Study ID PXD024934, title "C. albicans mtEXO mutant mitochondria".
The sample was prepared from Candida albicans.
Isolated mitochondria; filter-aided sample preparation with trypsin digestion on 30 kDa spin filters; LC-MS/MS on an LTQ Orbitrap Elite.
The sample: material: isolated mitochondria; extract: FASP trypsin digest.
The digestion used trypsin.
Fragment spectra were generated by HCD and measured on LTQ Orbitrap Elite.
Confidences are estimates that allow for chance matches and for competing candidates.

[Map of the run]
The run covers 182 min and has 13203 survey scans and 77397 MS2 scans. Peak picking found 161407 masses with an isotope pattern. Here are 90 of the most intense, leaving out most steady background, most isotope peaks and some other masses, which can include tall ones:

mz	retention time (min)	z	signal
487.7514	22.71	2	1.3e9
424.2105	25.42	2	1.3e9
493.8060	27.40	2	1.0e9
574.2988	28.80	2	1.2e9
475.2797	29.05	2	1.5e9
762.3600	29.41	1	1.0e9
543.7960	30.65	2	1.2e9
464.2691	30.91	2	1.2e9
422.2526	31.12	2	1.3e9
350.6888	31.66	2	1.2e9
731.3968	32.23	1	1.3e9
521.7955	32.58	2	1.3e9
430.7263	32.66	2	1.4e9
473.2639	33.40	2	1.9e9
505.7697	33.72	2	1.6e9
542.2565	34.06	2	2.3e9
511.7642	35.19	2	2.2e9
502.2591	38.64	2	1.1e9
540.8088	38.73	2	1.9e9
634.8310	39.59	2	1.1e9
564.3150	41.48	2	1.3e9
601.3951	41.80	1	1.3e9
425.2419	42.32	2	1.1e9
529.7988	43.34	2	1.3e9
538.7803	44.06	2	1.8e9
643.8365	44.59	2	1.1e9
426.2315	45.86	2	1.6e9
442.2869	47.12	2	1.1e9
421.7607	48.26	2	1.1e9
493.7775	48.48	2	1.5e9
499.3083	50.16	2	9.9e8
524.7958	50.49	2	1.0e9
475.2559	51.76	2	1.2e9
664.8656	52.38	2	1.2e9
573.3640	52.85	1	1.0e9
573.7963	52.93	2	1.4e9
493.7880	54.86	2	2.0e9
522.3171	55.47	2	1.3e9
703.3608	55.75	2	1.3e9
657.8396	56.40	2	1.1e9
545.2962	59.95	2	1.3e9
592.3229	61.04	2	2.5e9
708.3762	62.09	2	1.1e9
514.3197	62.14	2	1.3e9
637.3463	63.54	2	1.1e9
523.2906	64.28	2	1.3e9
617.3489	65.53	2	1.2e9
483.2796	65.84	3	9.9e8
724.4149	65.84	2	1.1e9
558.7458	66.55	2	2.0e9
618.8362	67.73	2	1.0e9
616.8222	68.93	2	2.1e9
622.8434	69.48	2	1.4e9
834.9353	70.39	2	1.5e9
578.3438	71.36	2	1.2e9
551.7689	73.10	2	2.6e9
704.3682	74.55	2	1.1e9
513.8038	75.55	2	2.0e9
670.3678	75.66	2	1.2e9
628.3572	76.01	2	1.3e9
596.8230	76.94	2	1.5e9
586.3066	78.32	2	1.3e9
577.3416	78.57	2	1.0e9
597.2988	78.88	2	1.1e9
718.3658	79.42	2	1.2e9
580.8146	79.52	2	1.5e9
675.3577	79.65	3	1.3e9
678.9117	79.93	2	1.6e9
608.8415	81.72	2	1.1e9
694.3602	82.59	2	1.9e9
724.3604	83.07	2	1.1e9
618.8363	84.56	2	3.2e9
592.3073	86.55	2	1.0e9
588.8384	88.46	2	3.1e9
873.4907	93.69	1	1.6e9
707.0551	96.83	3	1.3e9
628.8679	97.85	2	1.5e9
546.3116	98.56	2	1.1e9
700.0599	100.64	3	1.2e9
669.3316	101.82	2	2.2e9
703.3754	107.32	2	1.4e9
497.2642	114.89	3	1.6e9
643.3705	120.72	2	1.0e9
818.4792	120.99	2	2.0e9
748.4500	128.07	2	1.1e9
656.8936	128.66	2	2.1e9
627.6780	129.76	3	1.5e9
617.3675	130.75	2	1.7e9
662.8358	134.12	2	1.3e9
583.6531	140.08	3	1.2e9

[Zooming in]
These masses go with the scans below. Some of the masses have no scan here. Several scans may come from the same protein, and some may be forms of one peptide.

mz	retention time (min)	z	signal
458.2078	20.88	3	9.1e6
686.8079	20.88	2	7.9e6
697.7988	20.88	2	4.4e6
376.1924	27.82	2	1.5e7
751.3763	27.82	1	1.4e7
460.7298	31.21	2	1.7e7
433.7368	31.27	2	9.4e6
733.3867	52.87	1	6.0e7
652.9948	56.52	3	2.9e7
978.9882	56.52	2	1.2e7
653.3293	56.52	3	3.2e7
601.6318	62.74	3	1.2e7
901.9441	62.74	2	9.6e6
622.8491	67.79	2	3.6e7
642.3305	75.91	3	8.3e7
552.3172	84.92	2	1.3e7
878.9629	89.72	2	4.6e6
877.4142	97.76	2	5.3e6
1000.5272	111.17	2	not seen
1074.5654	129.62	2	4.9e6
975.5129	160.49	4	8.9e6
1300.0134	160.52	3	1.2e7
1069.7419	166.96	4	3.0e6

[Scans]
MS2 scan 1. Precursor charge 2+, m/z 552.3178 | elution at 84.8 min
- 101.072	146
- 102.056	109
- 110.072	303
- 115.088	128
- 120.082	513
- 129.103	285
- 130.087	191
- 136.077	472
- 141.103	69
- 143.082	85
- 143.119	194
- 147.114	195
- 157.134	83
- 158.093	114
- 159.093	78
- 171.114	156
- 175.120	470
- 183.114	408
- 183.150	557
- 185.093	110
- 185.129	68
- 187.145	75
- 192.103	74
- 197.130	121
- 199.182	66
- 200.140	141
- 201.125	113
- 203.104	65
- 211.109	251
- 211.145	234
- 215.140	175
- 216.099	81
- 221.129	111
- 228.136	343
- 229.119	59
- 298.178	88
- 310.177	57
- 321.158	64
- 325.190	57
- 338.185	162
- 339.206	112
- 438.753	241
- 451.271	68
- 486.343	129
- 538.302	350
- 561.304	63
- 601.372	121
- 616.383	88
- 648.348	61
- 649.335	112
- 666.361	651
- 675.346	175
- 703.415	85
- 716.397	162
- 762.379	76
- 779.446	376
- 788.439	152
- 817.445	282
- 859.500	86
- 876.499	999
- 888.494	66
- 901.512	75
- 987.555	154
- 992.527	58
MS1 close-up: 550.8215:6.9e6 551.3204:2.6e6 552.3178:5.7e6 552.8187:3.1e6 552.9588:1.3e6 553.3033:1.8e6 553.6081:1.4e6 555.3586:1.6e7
Fragment annotation: 175.120 = y1 +R, 338.185 = y2 +Y, 451.271 = y3 +I, 538.302 = y4 +S, 666.361 = y5 +Q, 779.446 = y6 +L, 876.499 = y7 +P, 438.753 = y7 2+, 228.136 = b2 +LN, 325.190 = b3 +P, 158.093 = y1-NH3, 321.158 = y2-NH3, 648.348 = y5-H2O, 649.335 = y5-NH3, 211.109 = b2-NH3, 200.140 = a2, 183.114 = SI-H2O internal, 183.150 = PL-CO internal, 201.125 = SI internal, 211.145 = PL internal, 216.099 = QS internal, 339.206 = PLQ internal, 101.072 = immonium Q, 136.077 = immonium Y
What it could be:
- LNPLQSIYR (99%)
From: Protein arginine methyltransferase NDUFAF7 (CAALFM_C109570WA, Q5APE5)
Another precursor seems to contribute: LGLTDDVIVR (2+, m/z 550.82): 171.114 = b2, 486.343 = y4, 601.372 = y5, 716.397 = y6, 817.445 = y7, 987.555 = y9

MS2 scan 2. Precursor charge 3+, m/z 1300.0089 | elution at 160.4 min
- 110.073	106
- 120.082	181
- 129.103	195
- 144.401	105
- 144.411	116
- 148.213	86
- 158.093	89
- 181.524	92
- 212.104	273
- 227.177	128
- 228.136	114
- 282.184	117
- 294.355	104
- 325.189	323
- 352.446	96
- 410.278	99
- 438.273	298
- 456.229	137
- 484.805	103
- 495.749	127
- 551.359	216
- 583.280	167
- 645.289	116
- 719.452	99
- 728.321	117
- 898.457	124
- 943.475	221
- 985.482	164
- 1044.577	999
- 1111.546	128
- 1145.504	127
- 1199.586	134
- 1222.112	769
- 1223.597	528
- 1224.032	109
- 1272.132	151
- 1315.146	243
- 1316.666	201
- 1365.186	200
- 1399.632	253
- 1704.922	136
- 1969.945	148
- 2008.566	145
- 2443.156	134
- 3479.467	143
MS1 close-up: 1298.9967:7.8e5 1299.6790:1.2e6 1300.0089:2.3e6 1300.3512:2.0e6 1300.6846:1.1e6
Fragment annotation: 1044.577 = y9, 1969.945 = y17, 985.482 = y17 2+, 2443.156 = y22, 1222.112 = y22 2+, 1315.146 = y24 2+ +SV, 943.475 = b9, 129.103 = y1-H2O, 110.073 = immonium H, 120.082 = immonium F
What it could be:
- LSTTDTPNLLIVSVPGAFTPTC(+57.02)TESHLPPYLENLAK with an M+1 precursor (60%)
- another sequence or form (40%)
From: Ahp2p (AHP2, A0A1D8PR39), if the peptide is right

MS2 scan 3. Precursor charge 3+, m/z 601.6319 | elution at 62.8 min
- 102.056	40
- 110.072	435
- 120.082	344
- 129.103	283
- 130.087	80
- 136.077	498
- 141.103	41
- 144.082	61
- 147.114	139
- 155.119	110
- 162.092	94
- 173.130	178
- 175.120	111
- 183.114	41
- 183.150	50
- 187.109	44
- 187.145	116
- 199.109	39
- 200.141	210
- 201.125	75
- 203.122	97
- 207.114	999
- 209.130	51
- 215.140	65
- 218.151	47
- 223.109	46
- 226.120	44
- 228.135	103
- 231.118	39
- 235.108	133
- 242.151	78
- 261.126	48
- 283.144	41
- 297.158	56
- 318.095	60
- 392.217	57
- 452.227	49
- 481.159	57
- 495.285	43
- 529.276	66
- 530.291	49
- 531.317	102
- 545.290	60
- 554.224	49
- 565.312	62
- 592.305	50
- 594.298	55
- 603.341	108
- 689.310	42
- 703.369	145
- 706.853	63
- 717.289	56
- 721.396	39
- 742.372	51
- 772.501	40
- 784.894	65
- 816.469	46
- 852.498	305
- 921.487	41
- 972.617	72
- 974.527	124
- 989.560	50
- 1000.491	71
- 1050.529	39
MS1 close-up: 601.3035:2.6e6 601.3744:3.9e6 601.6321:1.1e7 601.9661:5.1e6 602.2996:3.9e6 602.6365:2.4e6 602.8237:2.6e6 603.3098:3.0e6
Fragment annotation: 147.114 = y1 +K, 218.151 = y2 +A, 392.217 = y4 +SS, 529.276 = y5 +H, 852.498 = y8 +PLL, 989.560 = y9 +H, 495.285 = y9 2+, 703.369 = y13 2+, 784.894 = y14 2+ +Y, 235.108 = b2 +SF, 129.103 = y1-H2O, 130.087 = y1-NH3, 200.141 = y2-H2O, 201.125 = y2-NH3, 207.114 = a2, 318.095 = SDD internal, 481.159 = YSDD internal, 110.072 = immonium H, 120.082 = immonium F, 136.077 = immonium Y
What it could be:
- SFYSDDVHPLLHSSAK (99%)
From: Protein arginine methyltransferase NDUFAF7 (CAALFM_C109570WA, Q5APE5)

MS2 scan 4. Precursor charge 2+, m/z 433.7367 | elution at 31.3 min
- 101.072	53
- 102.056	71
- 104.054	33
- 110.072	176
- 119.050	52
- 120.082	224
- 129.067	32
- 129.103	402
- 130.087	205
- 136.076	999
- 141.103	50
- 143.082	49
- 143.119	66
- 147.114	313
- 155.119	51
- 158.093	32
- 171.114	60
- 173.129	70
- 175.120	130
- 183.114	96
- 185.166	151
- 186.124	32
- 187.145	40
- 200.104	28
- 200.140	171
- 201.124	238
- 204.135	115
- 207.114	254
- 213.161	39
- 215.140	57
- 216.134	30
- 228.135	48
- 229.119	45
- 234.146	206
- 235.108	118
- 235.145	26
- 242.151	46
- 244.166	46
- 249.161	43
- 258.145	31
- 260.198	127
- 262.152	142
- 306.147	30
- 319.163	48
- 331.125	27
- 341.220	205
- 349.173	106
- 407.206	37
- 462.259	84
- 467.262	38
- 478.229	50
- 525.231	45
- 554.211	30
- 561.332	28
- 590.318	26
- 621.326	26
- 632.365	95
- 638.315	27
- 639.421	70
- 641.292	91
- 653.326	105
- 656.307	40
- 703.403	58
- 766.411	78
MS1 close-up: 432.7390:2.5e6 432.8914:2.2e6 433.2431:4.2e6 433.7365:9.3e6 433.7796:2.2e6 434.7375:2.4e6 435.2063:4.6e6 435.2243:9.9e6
Fragment annotation: 147.114 = y1 +K, 234.146 = y2 +S, 349.173 = y3 +D, 462.259 = y4 +I, 561.332 = y5 +V, 632.365 = y6 +A, 703.403 = y7 +A, 235.108 = b2 +YA, 306.147 = b3 +A, 129.103 = y1-H2O, 130.087 = y1-NH3, 216.134 = y2-H2O, 207.114 = a2, 242.151 = AAV internal, 136.076 = immonium Y
What it could be:
- YAAVIDSK (99%)
From: Ahp2p (AHP2, A0A1D8PR39)

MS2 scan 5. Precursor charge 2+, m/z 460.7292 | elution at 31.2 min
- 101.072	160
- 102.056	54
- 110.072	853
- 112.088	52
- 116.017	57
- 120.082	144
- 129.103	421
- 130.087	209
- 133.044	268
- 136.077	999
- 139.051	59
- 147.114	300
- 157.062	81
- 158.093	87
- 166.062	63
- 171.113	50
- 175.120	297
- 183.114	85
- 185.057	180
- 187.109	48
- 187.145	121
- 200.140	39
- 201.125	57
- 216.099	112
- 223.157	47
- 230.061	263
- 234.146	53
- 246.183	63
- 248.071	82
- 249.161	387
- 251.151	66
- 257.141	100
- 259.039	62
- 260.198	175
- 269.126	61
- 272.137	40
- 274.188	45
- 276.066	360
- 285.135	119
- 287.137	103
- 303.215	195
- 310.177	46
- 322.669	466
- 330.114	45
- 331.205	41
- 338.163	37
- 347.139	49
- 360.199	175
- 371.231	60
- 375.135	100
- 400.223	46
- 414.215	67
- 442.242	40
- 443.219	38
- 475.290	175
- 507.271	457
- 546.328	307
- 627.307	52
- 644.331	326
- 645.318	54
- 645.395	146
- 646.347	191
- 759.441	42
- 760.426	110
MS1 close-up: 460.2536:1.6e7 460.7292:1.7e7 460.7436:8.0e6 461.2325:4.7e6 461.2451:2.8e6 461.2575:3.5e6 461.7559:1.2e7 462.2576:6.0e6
Fragment annotation: 147.114 = y1 +K, 260.198 = y2 +L, 475.290 = y4 +SQ, 546.328 = y5 +A, 645.395 = y6 +V, 760.426 = y7 +D, 276.066 = b2 +C(+57.02)D, 375.135 = b3 +V, 129.103 = y1-H2O, 130.087 = y1-NH3, 371.231 = y3-NH3, 133.044 = a1, 248.071 = a2, 347.139 = a3, 269.126 = ASQ-H2O internal, 287.137 = ASQ internal, 400.223 = ASQL internal, 101.072 = immonium Q
What it could be:
- C(+57.02)DVASQLK (99%)
From: Ahp2p (AHP2, A0A1D8PR39)

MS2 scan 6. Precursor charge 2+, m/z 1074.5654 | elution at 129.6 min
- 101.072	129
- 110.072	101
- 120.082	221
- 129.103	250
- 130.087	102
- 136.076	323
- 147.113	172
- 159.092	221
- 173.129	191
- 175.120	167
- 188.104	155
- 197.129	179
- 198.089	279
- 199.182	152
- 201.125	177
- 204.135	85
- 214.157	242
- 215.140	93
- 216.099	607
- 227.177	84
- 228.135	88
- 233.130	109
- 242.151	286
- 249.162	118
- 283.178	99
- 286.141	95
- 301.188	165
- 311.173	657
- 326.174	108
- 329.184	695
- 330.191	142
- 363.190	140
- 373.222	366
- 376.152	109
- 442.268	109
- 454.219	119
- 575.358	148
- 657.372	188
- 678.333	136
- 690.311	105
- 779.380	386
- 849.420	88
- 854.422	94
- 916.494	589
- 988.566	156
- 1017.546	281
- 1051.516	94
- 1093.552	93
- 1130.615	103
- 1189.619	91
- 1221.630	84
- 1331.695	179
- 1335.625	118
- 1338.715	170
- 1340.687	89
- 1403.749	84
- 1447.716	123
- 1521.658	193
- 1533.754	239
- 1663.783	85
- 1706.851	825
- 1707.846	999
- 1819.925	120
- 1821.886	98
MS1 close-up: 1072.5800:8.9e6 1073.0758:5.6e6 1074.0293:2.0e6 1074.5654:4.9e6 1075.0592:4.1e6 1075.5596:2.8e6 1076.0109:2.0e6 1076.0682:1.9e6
Fragment annotation: 175.120 = y1 +R, 373.222 = y3 +PT, 916.494 = y8, 1017.546 = y9 +T, 1331.695 = y12 +SNL, 1706.851 = y15 +PYD, 1819.925 = y16 +L, 216.099 = b2 +NT, 329.184 = b3 +I, 442.268 = b4 +L, 198.089 = b2-H2O, 311.173 = b3-H2O, 188.104 = a2, 301.188 = a3, 197.129 = TI-H2O internal, 199.182 = IL-CO internal, 215.140 = TI internal, 227.177 = IL internal, 228.135 = NL internal, 376.152 = PYD internal, 690.311 = PYDSNL internal, 120.082 = immonium F, 136.076 = immonium Y, 1707.846 = y15 isotope
What it could be:
- NTILPYDSNLTPGEFIPTR (90%)
From: Protein arginine methyltransferase NDUFAF7 (CAALFM_C109570WA, Q5APE5)

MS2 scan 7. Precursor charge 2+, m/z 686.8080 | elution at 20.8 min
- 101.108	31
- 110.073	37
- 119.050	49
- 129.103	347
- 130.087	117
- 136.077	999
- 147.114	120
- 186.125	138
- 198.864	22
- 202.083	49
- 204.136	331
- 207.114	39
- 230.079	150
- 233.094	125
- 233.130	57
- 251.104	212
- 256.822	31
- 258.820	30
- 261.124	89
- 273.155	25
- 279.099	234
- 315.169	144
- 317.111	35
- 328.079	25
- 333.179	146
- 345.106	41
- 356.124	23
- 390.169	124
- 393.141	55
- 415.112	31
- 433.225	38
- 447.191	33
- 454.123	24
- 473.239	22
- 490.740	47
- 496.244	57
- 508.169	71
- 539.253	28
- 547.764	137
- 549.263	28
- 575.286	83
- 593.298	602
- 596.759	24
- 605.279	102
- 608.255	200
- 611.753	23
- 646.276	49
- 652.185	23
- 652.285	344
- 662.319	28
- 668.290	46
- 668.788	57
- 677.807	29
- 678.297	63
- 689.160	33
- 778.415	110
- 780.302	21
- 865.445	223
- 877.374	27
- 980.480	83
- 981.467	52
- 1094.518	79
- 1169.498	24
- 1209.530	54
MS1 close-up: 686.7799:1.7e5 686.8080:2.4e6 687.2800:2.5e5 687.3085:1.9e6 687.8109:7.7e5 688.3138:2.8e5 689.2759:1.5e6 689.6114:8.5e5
Fragment annotation: 147.114 = y1 +K, 204.136 = y2 +G, 333.179 = y3 +E, 496.244 = y4 +Y, 593.298 = y5 +P, 778.415 = y7 +GK, 865.445 = y8 +S, 433.225 = y8 2+, 980.480 = y9 +D, 490.740 = y9 2+, 1094.518 = y10 +N, 547.764 = y10 2+, 605.279 = y11 2+ +D, 279.099 = b2 +YD, 393.141 = b3 +N, 508.169 = b4 +D, 877.374 = b8, 129.103 = y1-H2O, 130.087 = y1-NH3, 186.125 = y2-H2O, 315.169 = y3-H2O, 575.286 = y5-H2O, 539.253 = y10-NH3 2+, 596.759 = y11-NH3 2+, 251.104 = a2, 677.807 = precursor-H2O 2+, 678.297 = precursor-NH3 2+, 202.083 = DN-CO internal, 230.079 = DN internal, 233.130 = PY-CO internal, 261.124 = PY internal, 273.155 = SGK internal, 317.111 = NDS internal, 345.106 = DND internal, 390.169 = PYE internal, 447.191 = PYEG internal, 101.108 = immonium K, 136.077 = immonium Y
What it could be:
- YDNDSGKPYEGK (99%)
From: Protein arginine methyltransferase NDUFAF7 (CAALFM_C109570WA, Q5APE5)

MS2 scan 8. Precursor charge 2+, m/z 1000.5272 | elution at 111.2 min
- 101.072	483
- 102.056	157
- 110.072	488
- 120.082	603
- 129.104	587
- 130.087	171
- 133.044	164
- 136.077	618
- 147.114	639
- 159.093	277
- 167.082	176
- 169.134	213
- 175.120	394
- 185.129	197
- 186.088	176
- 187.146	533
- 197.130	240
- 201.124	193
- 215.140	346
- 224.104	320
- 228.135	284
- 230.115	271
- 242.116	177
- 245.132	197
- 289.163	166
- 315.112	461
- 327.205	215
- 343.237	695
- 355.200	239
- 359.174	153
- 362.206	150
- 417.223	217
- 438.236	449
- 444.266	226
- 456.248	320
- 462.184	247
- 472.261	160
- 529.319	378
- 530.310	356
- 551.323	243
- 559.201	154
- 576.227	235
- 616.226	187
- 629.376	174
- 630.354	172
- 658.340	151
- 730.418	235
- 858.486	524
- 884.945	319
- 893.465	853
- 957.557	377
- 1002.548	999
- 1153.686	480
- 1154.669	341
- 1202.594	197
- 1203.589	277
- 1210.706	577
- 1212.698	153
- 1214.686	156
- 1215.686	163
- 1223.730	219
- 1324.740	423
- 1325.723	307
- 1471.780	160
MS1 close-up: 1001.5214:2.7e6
Fragment annotation: 175.120 = y1 +R, 289.163 = y2 +N, 417.223 = y3 +Q, 530.310 = y4 +L, 629.376 = y5 +V, 730.418 = y6 +T, 858.486 = y7 +Q, 957.557 = y8 +V, 1153.686 = y10 +PV, 1210.706 = y11 +G, 1324.740 = y12 +N, 893.465 = y16 2+, 215.140 = b2 +TI, 884.945 = y16-NH3 2+, 197.130 = b2-H2O, 187.146 = a2, 315.112 = PGC(+57.02) internal, 327.205 = VVQ internal, 462.184 = PGC(+57.02)F internal, 576.227 = PGC(+57.02)FN internal, 101.072 = immonium Q, 120.082 = immonium F, 133.044 = immonium C(cam)
What it could be:
- TIPGC(+57.02)FNGPVVQTVLQNR (99%)
From: Protein arginine methyltransferase NDUFAF7 (CAALFM_C109570WA, Q5APE5)

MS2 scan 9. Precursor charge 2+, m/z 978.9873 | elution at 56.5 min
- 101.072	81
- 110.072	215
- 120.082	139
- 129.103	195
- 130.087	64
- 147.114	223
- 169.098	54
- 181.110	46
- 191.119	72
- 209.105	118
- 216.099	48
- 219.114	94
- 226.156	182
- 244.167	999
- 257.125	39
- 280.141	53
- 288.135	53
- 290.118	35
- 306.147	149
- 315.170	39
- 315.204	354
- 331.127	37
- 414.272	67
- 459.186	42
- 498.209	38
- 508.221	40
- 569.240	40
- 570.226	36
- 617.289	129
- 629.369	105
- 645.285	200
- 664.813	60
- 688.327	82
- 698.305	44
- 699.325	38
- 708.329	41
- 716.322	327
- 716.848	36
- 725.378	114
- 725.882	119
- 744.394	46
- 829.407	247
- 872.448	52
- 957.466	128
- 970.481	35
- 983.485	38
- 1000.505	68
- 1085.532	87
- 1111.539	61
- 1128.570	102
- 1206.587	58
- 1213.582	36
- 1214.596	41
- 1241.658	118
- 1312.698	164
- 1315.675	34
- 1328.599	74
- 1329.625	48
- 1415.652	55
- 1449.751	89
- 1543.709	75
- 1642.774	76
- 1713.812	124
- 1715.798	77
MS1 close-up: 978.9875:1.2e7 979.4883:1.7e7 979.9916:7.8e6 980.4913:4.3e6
Fragment annotation: 147.114 = y1 +K, 244.167 = y2 +P, 315.204 = y3 +A, 414.272 = y4 +V, 629.369 = y6 +SQ, 744.394 = y7 +D, 872.448 = y8 +Q, 1000.505 = y9 +Q, 1128.570 = y10 +Q, 1241.658 = y11 +I, 1312.698 = y12 +A, 1449.751 = y13 +H, 725.378 = y13 2+, 219.114 = b2 +FA, 306.147 = b3 +S, 508.221 = b5 +MA, 645.285 = b6 +H, 716.322 = b7 +A, 829.407 = b8 +I, 957.466 = b9 +Q, 1085.532 = b10 +Q, 1213.582 = b11 +Q, 1328.599 = b12 +D, 664.813 = b12 2+, 1415.652 = b13 +S, 708.329 = b13 2+, 1543.709 = b14 +Q, 1642.774 = b15 +V, 1713.812 = b16 +A, 129.103 = y1-H2O, 130.087 = y1-NH3, 226.156 = y2-H2O, 983.485 = y9-NH3, 1111.539 = y10-NH3, 288.135 = b3-H2O, 698.305 = b7-H2O, 699.325 = b13-H2O 2+, 191.119 = a2, 617.289 = a6, 688.327 = a7, 970.481 = precursor-NH3 2+, 169.098 = AP internal, 181.110 = AH-CO internal, 209.105 = AH internal, 216.099 = SQ internal, 257.125 = QQ internal, 280.141 = AHA internal, 290.118 = ASM internal, 315.170 = SQV internal, 331.127 = QDS internal, 459.186 = QQDS internal, 101.072 = immonium Q, 110.072 = immonium H, 120.082 = immonium F, 725.882 = y13 2+ isotope, 1214.596 = b11 isotope
What it could be:
- FASMAHAIQQQDSQVAPK (99%)
From: Protein arginine methyltransferase NDUFAF7 (CAALFM_C109570WA, Q5APE5)

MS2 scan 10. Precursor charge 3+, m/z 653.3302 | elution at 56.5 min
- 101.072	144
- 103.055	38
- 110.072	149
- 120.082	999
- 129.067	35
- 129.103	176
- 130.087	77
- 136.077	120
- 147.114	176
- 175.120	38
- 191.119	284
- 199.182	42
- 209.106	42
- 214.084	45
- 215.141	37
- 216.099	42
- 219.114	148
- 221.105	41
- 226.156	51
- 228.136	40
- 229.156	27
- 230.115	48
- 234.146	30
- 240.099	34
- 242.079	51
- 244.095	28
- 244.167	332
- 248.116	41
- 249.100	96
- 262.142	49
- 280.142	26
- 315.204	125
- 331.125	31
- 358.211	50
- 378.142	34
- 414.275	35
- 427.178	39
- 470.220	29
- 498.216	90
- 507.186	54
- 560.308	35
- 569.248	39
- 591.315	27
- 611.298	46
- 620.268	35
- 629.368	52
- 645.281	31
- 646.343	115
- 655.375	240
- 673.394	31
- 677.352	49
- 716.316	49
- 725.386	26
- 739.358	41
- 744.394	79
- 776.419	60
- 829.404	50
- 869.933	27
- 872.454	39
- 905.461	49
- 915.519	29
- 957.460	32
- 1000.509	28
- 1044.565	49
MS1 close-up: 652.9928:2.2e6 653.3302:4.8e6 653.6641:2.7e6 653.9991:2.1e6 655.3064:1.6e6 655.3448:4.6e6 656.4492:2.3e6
Fragment annotation: 147.114 = y1 +K, 244.167 = y2 +P, 315.204 = y3 +A, 414.275 = y4 +V, 629.368 = y6 +SQ, 744.394 = y7 +D, 872.454 = y8 +Q, 1000.509 = y9 +Q, 725.386 = y13 2+, 869.933 = y16 2+ +SMA, 905.461 = y17 2+ +A, 219.114 = b2 +FA, 645.281 = b6, 716.316 = b7 +A, 829.404 = b8 +I, 957.460 = b9 +Q, 129.103 = y1-H2O, 130.087 = y1-NH3, 226.156 = y2-H2O, 191.119 = a2, 209.106 = AH internal, 216.099 = SQ internal, 228.136 = QV internal, 244.095 = QD internal, 280.142 = AHA internal, 331.125 = QDS internal, 427.178 = SMAH internal, 101.072 = immonium Q, 110.072 = immonium H, 120.082 = immonium F
What it could be:
- FASMAHAIQQQDSQVAPK with an M+1 precursor (99%)
From: Protein arginine methyltransferase NDUFAF7 (CAALFM_C109570WA, Q5APE5)

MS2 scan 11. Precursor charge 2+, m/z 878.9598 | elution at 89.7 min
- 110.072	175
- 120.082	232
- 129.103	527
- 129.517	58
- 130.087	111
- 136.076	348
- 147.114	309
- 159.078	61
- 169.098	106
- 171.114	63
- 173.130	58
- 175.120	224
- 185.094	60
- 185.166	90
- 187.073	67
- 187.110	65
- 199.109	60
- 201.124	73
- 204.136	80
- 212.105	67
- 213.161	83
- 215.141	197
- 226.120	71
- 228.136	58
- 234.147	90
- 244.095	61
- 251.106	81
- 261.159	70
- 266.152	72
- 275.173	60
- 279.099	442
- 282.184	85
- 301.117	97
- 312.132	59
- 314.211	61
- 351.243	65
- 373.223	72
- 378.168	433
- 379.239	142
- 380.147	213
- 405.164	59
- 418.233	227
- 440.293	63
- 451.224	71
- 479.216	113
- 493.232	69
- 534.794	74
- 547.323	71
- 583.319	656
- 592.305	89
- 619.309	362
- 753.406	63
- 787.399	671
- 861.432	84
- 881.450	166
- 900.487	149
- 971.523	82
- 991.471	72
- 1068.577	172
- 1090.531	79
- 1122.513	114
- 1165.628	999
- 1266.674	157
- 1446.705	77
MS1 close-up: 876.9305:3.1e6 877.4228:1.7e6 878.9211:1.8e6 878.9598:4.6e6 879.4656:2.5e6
Fragment annotation: 147.114 = y1 +K, 234.147 = y2 +S, 619.309 = y6, 787.399 = y8 +PA, 900.487 = y9 +L, 971.523 = y10 +A, 1068.577 = y11 +P, 534.794 = y11 2+, 1165.628 = y12 +P, 583.319 = y12 2+, 1266.674 = y13 +T, 279.099 = b2 +YD, 378.168 = b3 +V, 592.305 = b5 +IT, 129.103 = y1-H2O, 130.087 = y1-NH3, 251.106 = a2, 169.098 = PA internal, 171.114 = TP-CO internal, 185.166 = VI-CO internal, 199.109 = TP internal, 212.105 = PN internal, 213.161 = VI internal, 215.141 = IT internal, 266.152 = PPA internal, 282.184 = PAL internal, 314.211 = VIT internal, 379.239 = PPAL internal, 136.076 = immonium Y
What it could be:
- YDVITPPALPAPNSSSK (90%)
From: Protein arginine methyltransferase NDUFAF7 (CAALFM_C109570WA, Q5APE5)

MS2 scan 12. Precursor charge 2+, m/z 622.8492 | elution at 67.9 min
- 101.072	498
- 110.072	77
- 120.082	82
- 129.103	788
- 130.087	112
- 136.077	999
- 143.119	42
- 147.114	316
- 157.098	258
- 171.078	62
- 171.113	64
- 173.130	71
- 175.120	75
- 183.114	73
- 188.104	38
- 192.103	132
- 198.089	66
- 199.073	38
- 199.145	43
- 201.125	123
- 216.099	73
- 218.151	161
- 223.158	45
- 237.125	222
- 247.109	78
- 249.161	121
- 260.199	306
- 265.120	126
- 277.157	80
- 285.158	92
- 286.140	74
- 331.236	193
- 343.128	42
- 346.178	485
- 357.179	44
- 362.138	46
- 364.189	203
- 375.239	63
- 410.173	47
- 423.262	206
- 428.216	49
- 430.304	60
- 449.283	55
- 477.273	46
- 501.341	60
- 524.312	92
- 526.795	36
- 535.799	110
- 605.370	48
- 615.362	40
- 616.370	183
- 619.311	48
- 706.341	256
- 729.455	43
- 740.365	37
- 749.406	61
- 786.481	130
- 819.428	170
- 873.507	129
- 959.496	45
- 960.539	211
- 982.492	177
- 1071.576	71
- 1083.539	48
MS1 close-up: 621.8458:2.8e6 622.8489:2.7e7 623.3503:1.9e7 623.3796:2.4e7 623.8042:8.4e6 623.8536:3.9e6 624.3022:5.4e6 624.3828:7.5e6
Fragment annotation: 147.114 = y1 +K, 218.151 = y2 +A, 331.236 = y3 +L, 430.304 = y4 +V, 501.341 = y5 +A, 616.370 = y6 +D, 729.455 = y7 +I, 786.481 = y8 +G, 873.507 = y9 +S, 960.539 = y10 +S, 157.098 = b2 +GV, 285.158 = b3 +Q, 130.087 = y1-NH3, 201.125 = y2-NH3, 1071.576 = y11-NH3, 535.799 = y11-H2O 2+, 129.103 = a2, 286.140 = GID internal, 357.179 = GIDA internal, 101.072 = immonium Q
What it could be:
- GVQSSGIDAVLAK (99%)
From: Ahp2p (AHP2, A0A1D8PR39)
Another precursor seems to contribute: YTYLSEDLSR (2+, m/z 623.80): 175.120 = y1, 265.120 = b2, 375.239 = y3, 619.311 = y5, 706.341 = y6, 819.428 = y7, 982.492 = y8, 1083.539 = y9

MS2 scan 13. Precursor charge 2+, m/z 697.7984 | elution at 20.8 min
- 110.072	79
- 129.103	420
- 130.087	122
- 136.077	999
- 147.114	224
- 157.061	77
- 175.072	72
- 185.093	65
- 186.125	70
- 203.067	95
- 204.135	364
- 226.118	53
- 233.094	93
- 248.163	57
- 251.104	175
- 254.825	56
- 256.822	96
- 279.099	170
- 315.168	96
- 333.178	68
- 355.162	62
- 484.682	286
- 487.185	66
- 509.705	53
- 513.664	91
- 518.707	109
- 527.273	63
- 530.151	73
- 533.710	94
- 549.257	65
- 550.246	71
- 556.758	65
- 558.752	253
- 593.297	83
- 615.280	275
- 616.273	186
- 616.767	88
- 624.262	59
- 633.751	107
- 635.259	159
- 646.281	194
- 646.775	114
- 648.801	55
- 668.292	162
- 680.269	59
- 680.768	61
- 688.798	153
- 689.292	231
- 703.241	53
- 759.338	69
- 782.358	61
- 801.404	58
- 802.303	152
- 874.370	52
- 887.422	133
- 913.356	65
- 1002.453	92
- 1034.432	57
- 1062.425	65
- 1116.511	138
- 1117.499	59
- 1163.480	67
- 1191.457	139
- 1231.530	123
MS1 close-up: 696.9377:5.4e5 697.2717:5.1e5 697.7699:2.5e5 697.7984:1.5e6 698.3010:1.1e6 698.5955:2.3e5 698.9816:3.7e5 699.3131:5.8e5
Fragment annotation: no assignments
What it could be: none found

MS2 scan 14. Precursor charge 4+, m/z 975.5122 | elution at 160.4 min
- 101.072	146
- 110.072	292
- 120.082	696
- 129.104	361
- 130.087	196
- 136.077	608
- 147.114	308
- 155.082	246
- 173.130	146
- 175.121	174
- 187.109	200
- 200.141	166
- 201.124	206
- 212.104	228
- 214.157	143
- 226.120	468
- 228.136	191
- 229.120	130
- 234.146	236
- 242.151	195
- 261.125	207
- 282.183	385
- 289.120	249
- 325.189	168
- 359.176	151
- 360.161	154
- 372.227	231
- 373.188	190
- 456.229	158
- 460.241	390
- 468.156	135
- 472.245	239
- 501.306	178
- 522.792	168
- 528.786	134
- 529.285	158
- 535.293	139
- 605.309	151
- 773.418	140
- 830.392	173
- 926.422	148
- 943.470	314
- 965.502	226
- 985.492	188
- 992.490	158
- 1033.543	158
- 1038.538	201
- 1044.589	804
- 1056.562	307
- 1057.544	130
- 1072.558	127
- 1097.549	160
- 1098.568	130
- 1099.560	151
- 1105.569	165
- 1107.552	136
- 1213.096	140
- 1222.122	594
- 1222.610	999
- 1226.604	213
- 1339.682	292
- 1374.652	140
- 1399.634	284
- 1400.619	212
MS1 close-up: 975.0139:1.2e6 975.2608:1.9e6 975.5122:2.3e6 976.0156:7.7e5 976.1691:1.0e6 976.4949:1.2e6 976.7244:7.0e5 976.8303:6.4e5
Fragment annotation: 147.114 = y1 +K, 522.792 = y9 2+, 985.492 = y17 2+, 201.124 = b2 +LS, 830.392 = b8, 943.470 = b9 +L, 1056.562 = b10 +L, 129.104 = y1-H2O, 130.087 = y1-NH3, 200.141 = y2-H2O, 1213.096 = y22-H2O 2+, 173.130 = a2, 226.120 = PGA internal, 325.189 = PNL internal, 373.188 = PGAF internal, 110.072 = immonium H, 120.082 = immonium F, 136.077 = immonium Y
What it could be:
- LSTTDTPNLLIVSVPGAFTPTC(+57.02)TESHLPPYLENLAK with an M+2 precursor (60%)
- another sequence or form (40%)
From: Ahp2p (AHP2, A0A1D8PR39), if the peptide is right

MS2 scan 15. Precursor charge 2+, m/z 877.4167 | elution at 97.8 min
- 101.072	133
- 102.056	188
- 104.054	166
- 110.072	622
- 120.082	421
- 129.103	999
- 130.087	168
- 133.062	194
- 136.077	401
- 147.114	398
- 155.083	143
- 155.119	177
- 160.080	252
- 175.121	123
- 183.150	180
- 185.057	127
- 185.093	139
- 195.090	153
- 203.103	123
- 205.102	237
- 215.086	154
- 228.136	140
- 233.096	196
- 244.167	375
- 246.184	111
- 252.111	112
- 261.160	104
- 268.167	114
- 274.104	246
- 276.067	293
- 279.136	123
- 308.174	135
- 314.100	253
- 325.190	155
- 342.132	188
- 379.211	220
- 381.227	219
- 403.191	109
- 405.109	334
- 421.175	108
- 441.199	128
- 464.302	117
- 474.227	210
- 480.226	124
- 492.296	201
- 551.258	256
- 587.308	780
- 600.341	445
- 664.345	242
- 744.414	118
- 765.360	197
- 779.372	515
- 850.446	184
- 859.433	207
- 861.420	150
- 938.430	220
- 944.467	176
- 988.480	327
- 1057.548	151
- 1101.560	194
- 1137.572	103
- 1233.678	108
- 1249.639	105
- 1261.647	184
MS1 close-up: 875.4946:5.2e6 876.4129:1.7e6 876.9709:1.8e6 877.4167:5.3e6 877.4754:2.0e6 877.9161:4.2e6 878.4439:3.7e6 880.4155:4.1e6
Fragment annotation: 147.114 = y1 +K, 244.167 = y2 +P, 381.227 = y3 +H, 744.414 = y6 +SLY, 859.433 = y7 +D, 988.480 = y8 +E, 1101.560 = y9 +I, 233.096 = b2 +MT, 129.103 = y1-H2O, 130.087 = y1-NH3, 215.086 = b2-H2O, 205.102 = a2, 274.104 = TGD internal, 421.175 = TGDF internal, 102.056 = immonium E, 104.054 = immonium M, 110.072 = immonium H, 120.082 = immonium F, 136.077 = immonium Y
What it could be:
- MTTGDFIEDSLYHPK (99%)
From: Protein arginine methyltransferase NDUFAF7 (CAALFM_C109570WA, Q5APE5)

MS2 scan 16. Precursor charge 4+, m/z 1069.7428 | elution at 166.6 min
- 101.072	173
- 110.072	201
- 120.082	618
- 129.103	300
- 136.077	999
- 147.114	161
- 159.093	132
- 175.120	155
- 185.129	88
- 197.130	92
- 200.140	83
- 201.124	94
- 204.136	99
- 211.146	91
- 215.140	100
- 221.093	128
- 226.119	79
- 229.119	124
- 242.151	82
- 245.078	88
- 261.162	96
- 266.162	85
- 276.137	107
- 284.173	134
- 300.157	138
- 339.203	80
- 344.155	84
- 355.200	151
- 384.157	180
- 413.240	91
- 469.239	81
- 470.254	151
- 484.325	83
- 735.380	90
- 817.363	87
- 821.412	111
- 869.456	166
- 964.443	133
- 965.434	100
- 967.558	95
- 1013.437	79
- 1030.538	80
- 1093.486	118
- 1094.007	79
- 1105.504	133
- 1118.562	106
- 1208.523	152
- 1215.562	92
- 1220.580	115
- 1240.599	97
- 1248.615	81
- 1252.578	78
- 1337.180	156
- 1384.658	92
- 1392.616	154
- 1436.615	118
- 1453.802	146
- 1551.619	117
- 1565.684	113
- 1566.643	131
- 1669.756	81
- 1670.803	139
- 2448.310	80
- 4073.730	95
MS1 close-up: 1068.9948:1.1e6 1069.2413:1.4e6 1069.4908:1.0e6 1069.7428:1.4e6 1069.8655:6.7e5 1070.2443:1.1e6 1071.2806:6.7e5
Fragment annotation: 147.114 = y1 +K, 284.173 = y2 +H, 470.254 = y3 +W, 817.363 = y6 +MDT, 964.443 = y7 +F, 1093.486 = y8 +E, 1208.523 = y9 +D, 1436.615 = y11 +DI, 1565.684 = y12 +E, 1392.616 = y22 2+, 221.093 = b2 +YG, 384.157 = b3 +Y, 1215.562 = b10, 129.103 = y1-H2O, 266.162 = y2-H2O, 1094.007 = b18-NH3 2+, 201.124 = VE-CO internal, 226.119 = QP internal, 229.119 = VE internal, 245.078 = ED internal, 261.162 = IF internal, 276.137 = FQ internal, 344.155 = SQQ internal, 355.200 = PEK internal, 101.072 = immonium Q, 110.072 = immonium H, 120.082 = immonium F, 136.077 = immonium Y, 159.093 = immonium W
What it could be:
- YGYFSQQVEIFQPEKPFDYN(+0.98)NIEDIDEFMDTWHK with an M+2 precursor (35%)
- YGYFSQQVEIFQPEKPFDYNN(+0.98)IEDIDEFMDTWHK with an M+2 precursor (35%)
- YGYFSQQVEIFQPEKPFDYNNIEDIDEFMDTWHK with an M+3 precursor (15%)
Deamidation and a 13C precursor both add about 1 Da.
From: Protein arginine methyltransferase NDUFAF7 (CAALFM_C109570WA, Q5APE5)

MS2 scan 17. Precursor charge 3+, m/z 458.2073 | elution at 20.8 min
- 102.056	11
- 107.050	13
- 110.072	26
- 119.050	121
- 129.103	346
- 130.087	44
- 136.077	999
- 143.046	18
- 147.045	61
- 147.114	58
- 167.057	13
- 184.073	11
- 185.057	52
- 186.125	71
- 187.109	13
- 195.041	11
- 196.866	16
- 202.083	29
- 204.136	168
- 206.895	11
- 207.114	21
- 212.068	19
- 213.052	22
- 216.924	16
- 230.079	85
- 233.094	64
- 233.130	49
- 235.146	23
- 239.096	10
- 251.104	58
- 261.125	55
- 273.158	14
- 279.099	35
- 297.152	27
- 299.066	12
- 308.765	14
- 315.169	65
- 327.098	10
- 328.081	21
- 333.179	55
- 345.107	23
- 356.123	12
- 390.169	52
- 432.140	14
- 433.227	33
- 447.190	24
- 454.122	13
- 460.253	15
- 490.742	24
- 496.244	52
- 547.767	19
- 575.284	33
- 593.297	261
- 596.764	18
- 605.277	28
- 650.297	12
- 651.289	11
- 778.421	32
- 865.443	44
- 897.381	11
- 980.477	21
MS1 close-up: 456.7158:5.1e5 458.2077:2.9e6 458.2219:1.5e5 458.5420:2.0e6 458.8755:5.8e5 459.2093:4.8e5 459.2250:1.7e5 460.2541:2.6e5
The same neutral mass as scan 7, at another charge and at about the same time. Recurring here: that scan's y5, y7, y8, y8 2+, y9, y9 2+, y10 2+ and y11 2+.
Fragment annotation: 147.114 = y1 +K, 204.136 = y2 +G, 333.179 = y3 +E, 496.244 = y4 +Y, 593.297 = y5 +P, 297.152 = y5 2+, 778.421 = y7 +GK, 865.443 = y8 +S, 433.227 = y8 2+, 980.477 = y9 +D, 490.742 = y9 2+, 547.767 = y10 2+ +N, 605.277 = y11 2+ +D, 279.099 = b2 +YD, 129.103 = y1-H2O, 130.087 = y1-NH3, 186.125 = y2-H2O, 187.109 = y2-NH3, 315.169 = y3-H2O, 575.284 = y5-H2O, 596.764 = y11-NH3 2+, 251.104 = a2, 202.083 = DN-CO internal, 230.079 = DN internal, 233.130 = PY-CO internal, 261.125 = PY internal, 273.158 = SGK internal, 345.107 = DND internal, 390.169 = PYE internal, 432.140 = DNDS internal, 447.190 = PYEG internal, 102.056 = immonium E, 136.077 = immonium Y
What it could be:
- YDNDSGKPYEGK (99%)
From: Protein arginine methyltransferase NDUFAF7 (CAALFM_C109570WA, Q5APE5)

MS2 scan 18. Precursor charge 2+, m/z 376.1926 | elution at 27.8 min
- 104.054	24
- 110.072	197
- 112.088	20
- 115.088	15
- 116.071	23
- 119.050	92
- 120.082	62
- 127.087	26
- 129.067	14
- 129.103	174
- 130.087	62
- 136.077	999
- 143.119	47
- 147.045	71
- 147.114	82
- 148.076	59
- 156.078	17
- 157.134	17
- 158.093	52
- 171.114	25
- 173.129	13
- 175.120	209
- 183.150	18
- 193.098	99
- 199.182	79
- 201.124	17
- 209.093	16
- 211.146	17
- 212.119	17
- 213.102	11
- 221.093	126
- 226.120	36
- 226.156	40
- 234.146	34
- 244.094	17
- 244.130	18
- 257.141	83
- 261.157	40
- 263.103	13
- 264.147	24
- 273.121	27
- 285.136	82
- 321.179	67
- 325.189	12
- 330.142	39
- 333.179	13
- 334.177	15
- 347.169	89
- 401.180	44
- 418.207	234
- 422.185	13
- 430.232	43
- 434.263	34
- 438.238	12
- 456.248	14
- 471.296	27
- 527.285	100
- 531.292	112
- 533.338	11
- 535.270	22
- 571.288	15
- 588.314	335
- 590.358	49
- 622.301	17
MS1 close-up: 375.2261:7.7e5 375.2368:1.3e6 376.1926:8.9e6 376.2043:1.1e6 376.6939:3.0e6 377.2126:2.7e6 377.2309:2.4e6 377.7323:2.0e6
Fragment annotation: 175.120 = y1 +R, 347.169 = y3 +GD, 418.207 = y4 +A, 531.292 = y5 +L, 588.314 = y6 +G, 221.093 = b2 +YG, 334.177 = b3 +L, 158.093 = y1-NH3, 273.121 = y2-NH3, 330.142 = y3-NH3, 401.180 = y4-NH3, 257.141 = y5-H2O 2+, 571.288 = y6-NH3, 193.098 = a2, 129.067 = AG internal, 143.119 = GL-CO internal, 171.114 = GL internal, 244.094 = AGD internal, 112.088 = immonium R-NH3, 136.077 = immonium Y
What it could be:
- YGLAGDR (99%)
From: Ahp2p (AHP2, A0A1D8PR39)

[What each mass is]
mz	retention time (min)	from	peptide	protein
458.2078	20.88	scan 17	YDNDSGKPYEGK	Protein arginine methyltransferase NDUFAF7 (Q5APE5)
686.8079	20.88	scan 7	YDNDSGKPYEGK	Protein arginine methyltransferase NDUFAF7 (Q5APE5)
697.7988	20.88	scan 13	unknown	-
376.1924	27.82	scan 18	YGLAGDR	AHP2
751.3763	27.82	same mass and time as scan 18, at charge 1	YGLAGDR	AHP2
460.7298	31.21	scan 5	C(+57.02)DVASQLK	AHP2
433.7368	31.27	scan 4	YAAVIDSK	AHP2
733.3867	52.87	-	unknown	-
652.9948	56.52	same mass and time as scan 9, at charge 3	FASMAHAIQQQDSQVAPK	Protein arginine methyltransferase NDUFAF7 (Q5APE5)
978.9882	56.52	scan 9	FASMAHAIQQQDSQVAPK	Protein arginine methyltransferase NDUFAF7 (Q5APE5)
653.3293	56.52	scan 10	FASMAHAIQQQDSQVAPK with an M+1 precursor	Protein arginine methyltransferase NDUFAF7 (Q5APE5)
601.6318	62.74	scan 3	SFYSDDVHPLLHSSAK	Protein arginine methyltransferase NDUFAF7 (Q5APE5)
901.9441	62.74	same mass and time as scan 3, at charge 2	SFYSDDVHPLLHSSAK	Protein arginine methyltransferase NDUFAF7 (Q5APE5)
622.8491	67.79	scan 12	GVQSSGIDAVLAK	AHP2
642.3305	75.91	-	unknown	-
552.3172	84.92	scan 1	LNPLQSIYR	Protein arginine methyltransferase NDUFAF7 (Q5APE5)
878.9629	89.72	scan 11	YDVITPPALPAPNSSSK	Protein arginine methyltransferase NDUFAF7 (Q5APE5)
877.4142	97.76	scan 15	MTTGDFIEDSLYHPK	Protein arginine methyltransferase NDUFAF7 (Q5APE5)
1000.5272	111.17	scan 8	TIPGC(+57.02)FNGPVVQTVLQNR	Protein arginine methyltransferase NDUFAF7 (Q5APE5)
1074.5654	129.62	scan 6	NTILPYDSNLTPGEFIPTR	Protein arginine methyltransferase NDUFAF7 (Q5APE5)
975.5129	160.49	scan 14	LSTTDTPNLLIVSVPGAFTPTC(+57.02)TESHLPPYLENLAK with an M+2 precursor (uncertain)	AHP2, if the peptide is right
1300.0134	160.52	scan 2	LSTTDTPNLLIVSVPGAFTPTC(+57.02)TESHLPPYLENLAK with an M+1 precursor (uncertain)	AHP2, if the peptide is right
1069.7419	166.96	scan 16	YGYFSQQVEIFQPEKPFDYN(+0.98)NIEDIDEFMDTWHK with an M+2 precursor (uncertain)	Protein arginine methyltransferase NDUFAF7 (Q5APE5)

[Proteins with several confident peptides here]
- Scans 1, 3, 6, 7, 8, 9, 10, 11, 15, 16 and 17: 9 peptides of Protein arginine methyltransferase NDUFAF7 (CAALFM_C109570WA, Q5APE5). These scans cover residues 44-52, 90-138, 143-177, 319-330, 381-396, 401-419 and 447-464 of its 540 residues.
- Scans 4, 5, 12 and 18: 4 peptides of Ahp2p (AHP2, A0A1D8PR39). These scans cover residues 33-40, 136-142, 151-158 and 172-184 of its 185 residues. Scans 2 and 14 may belong here too.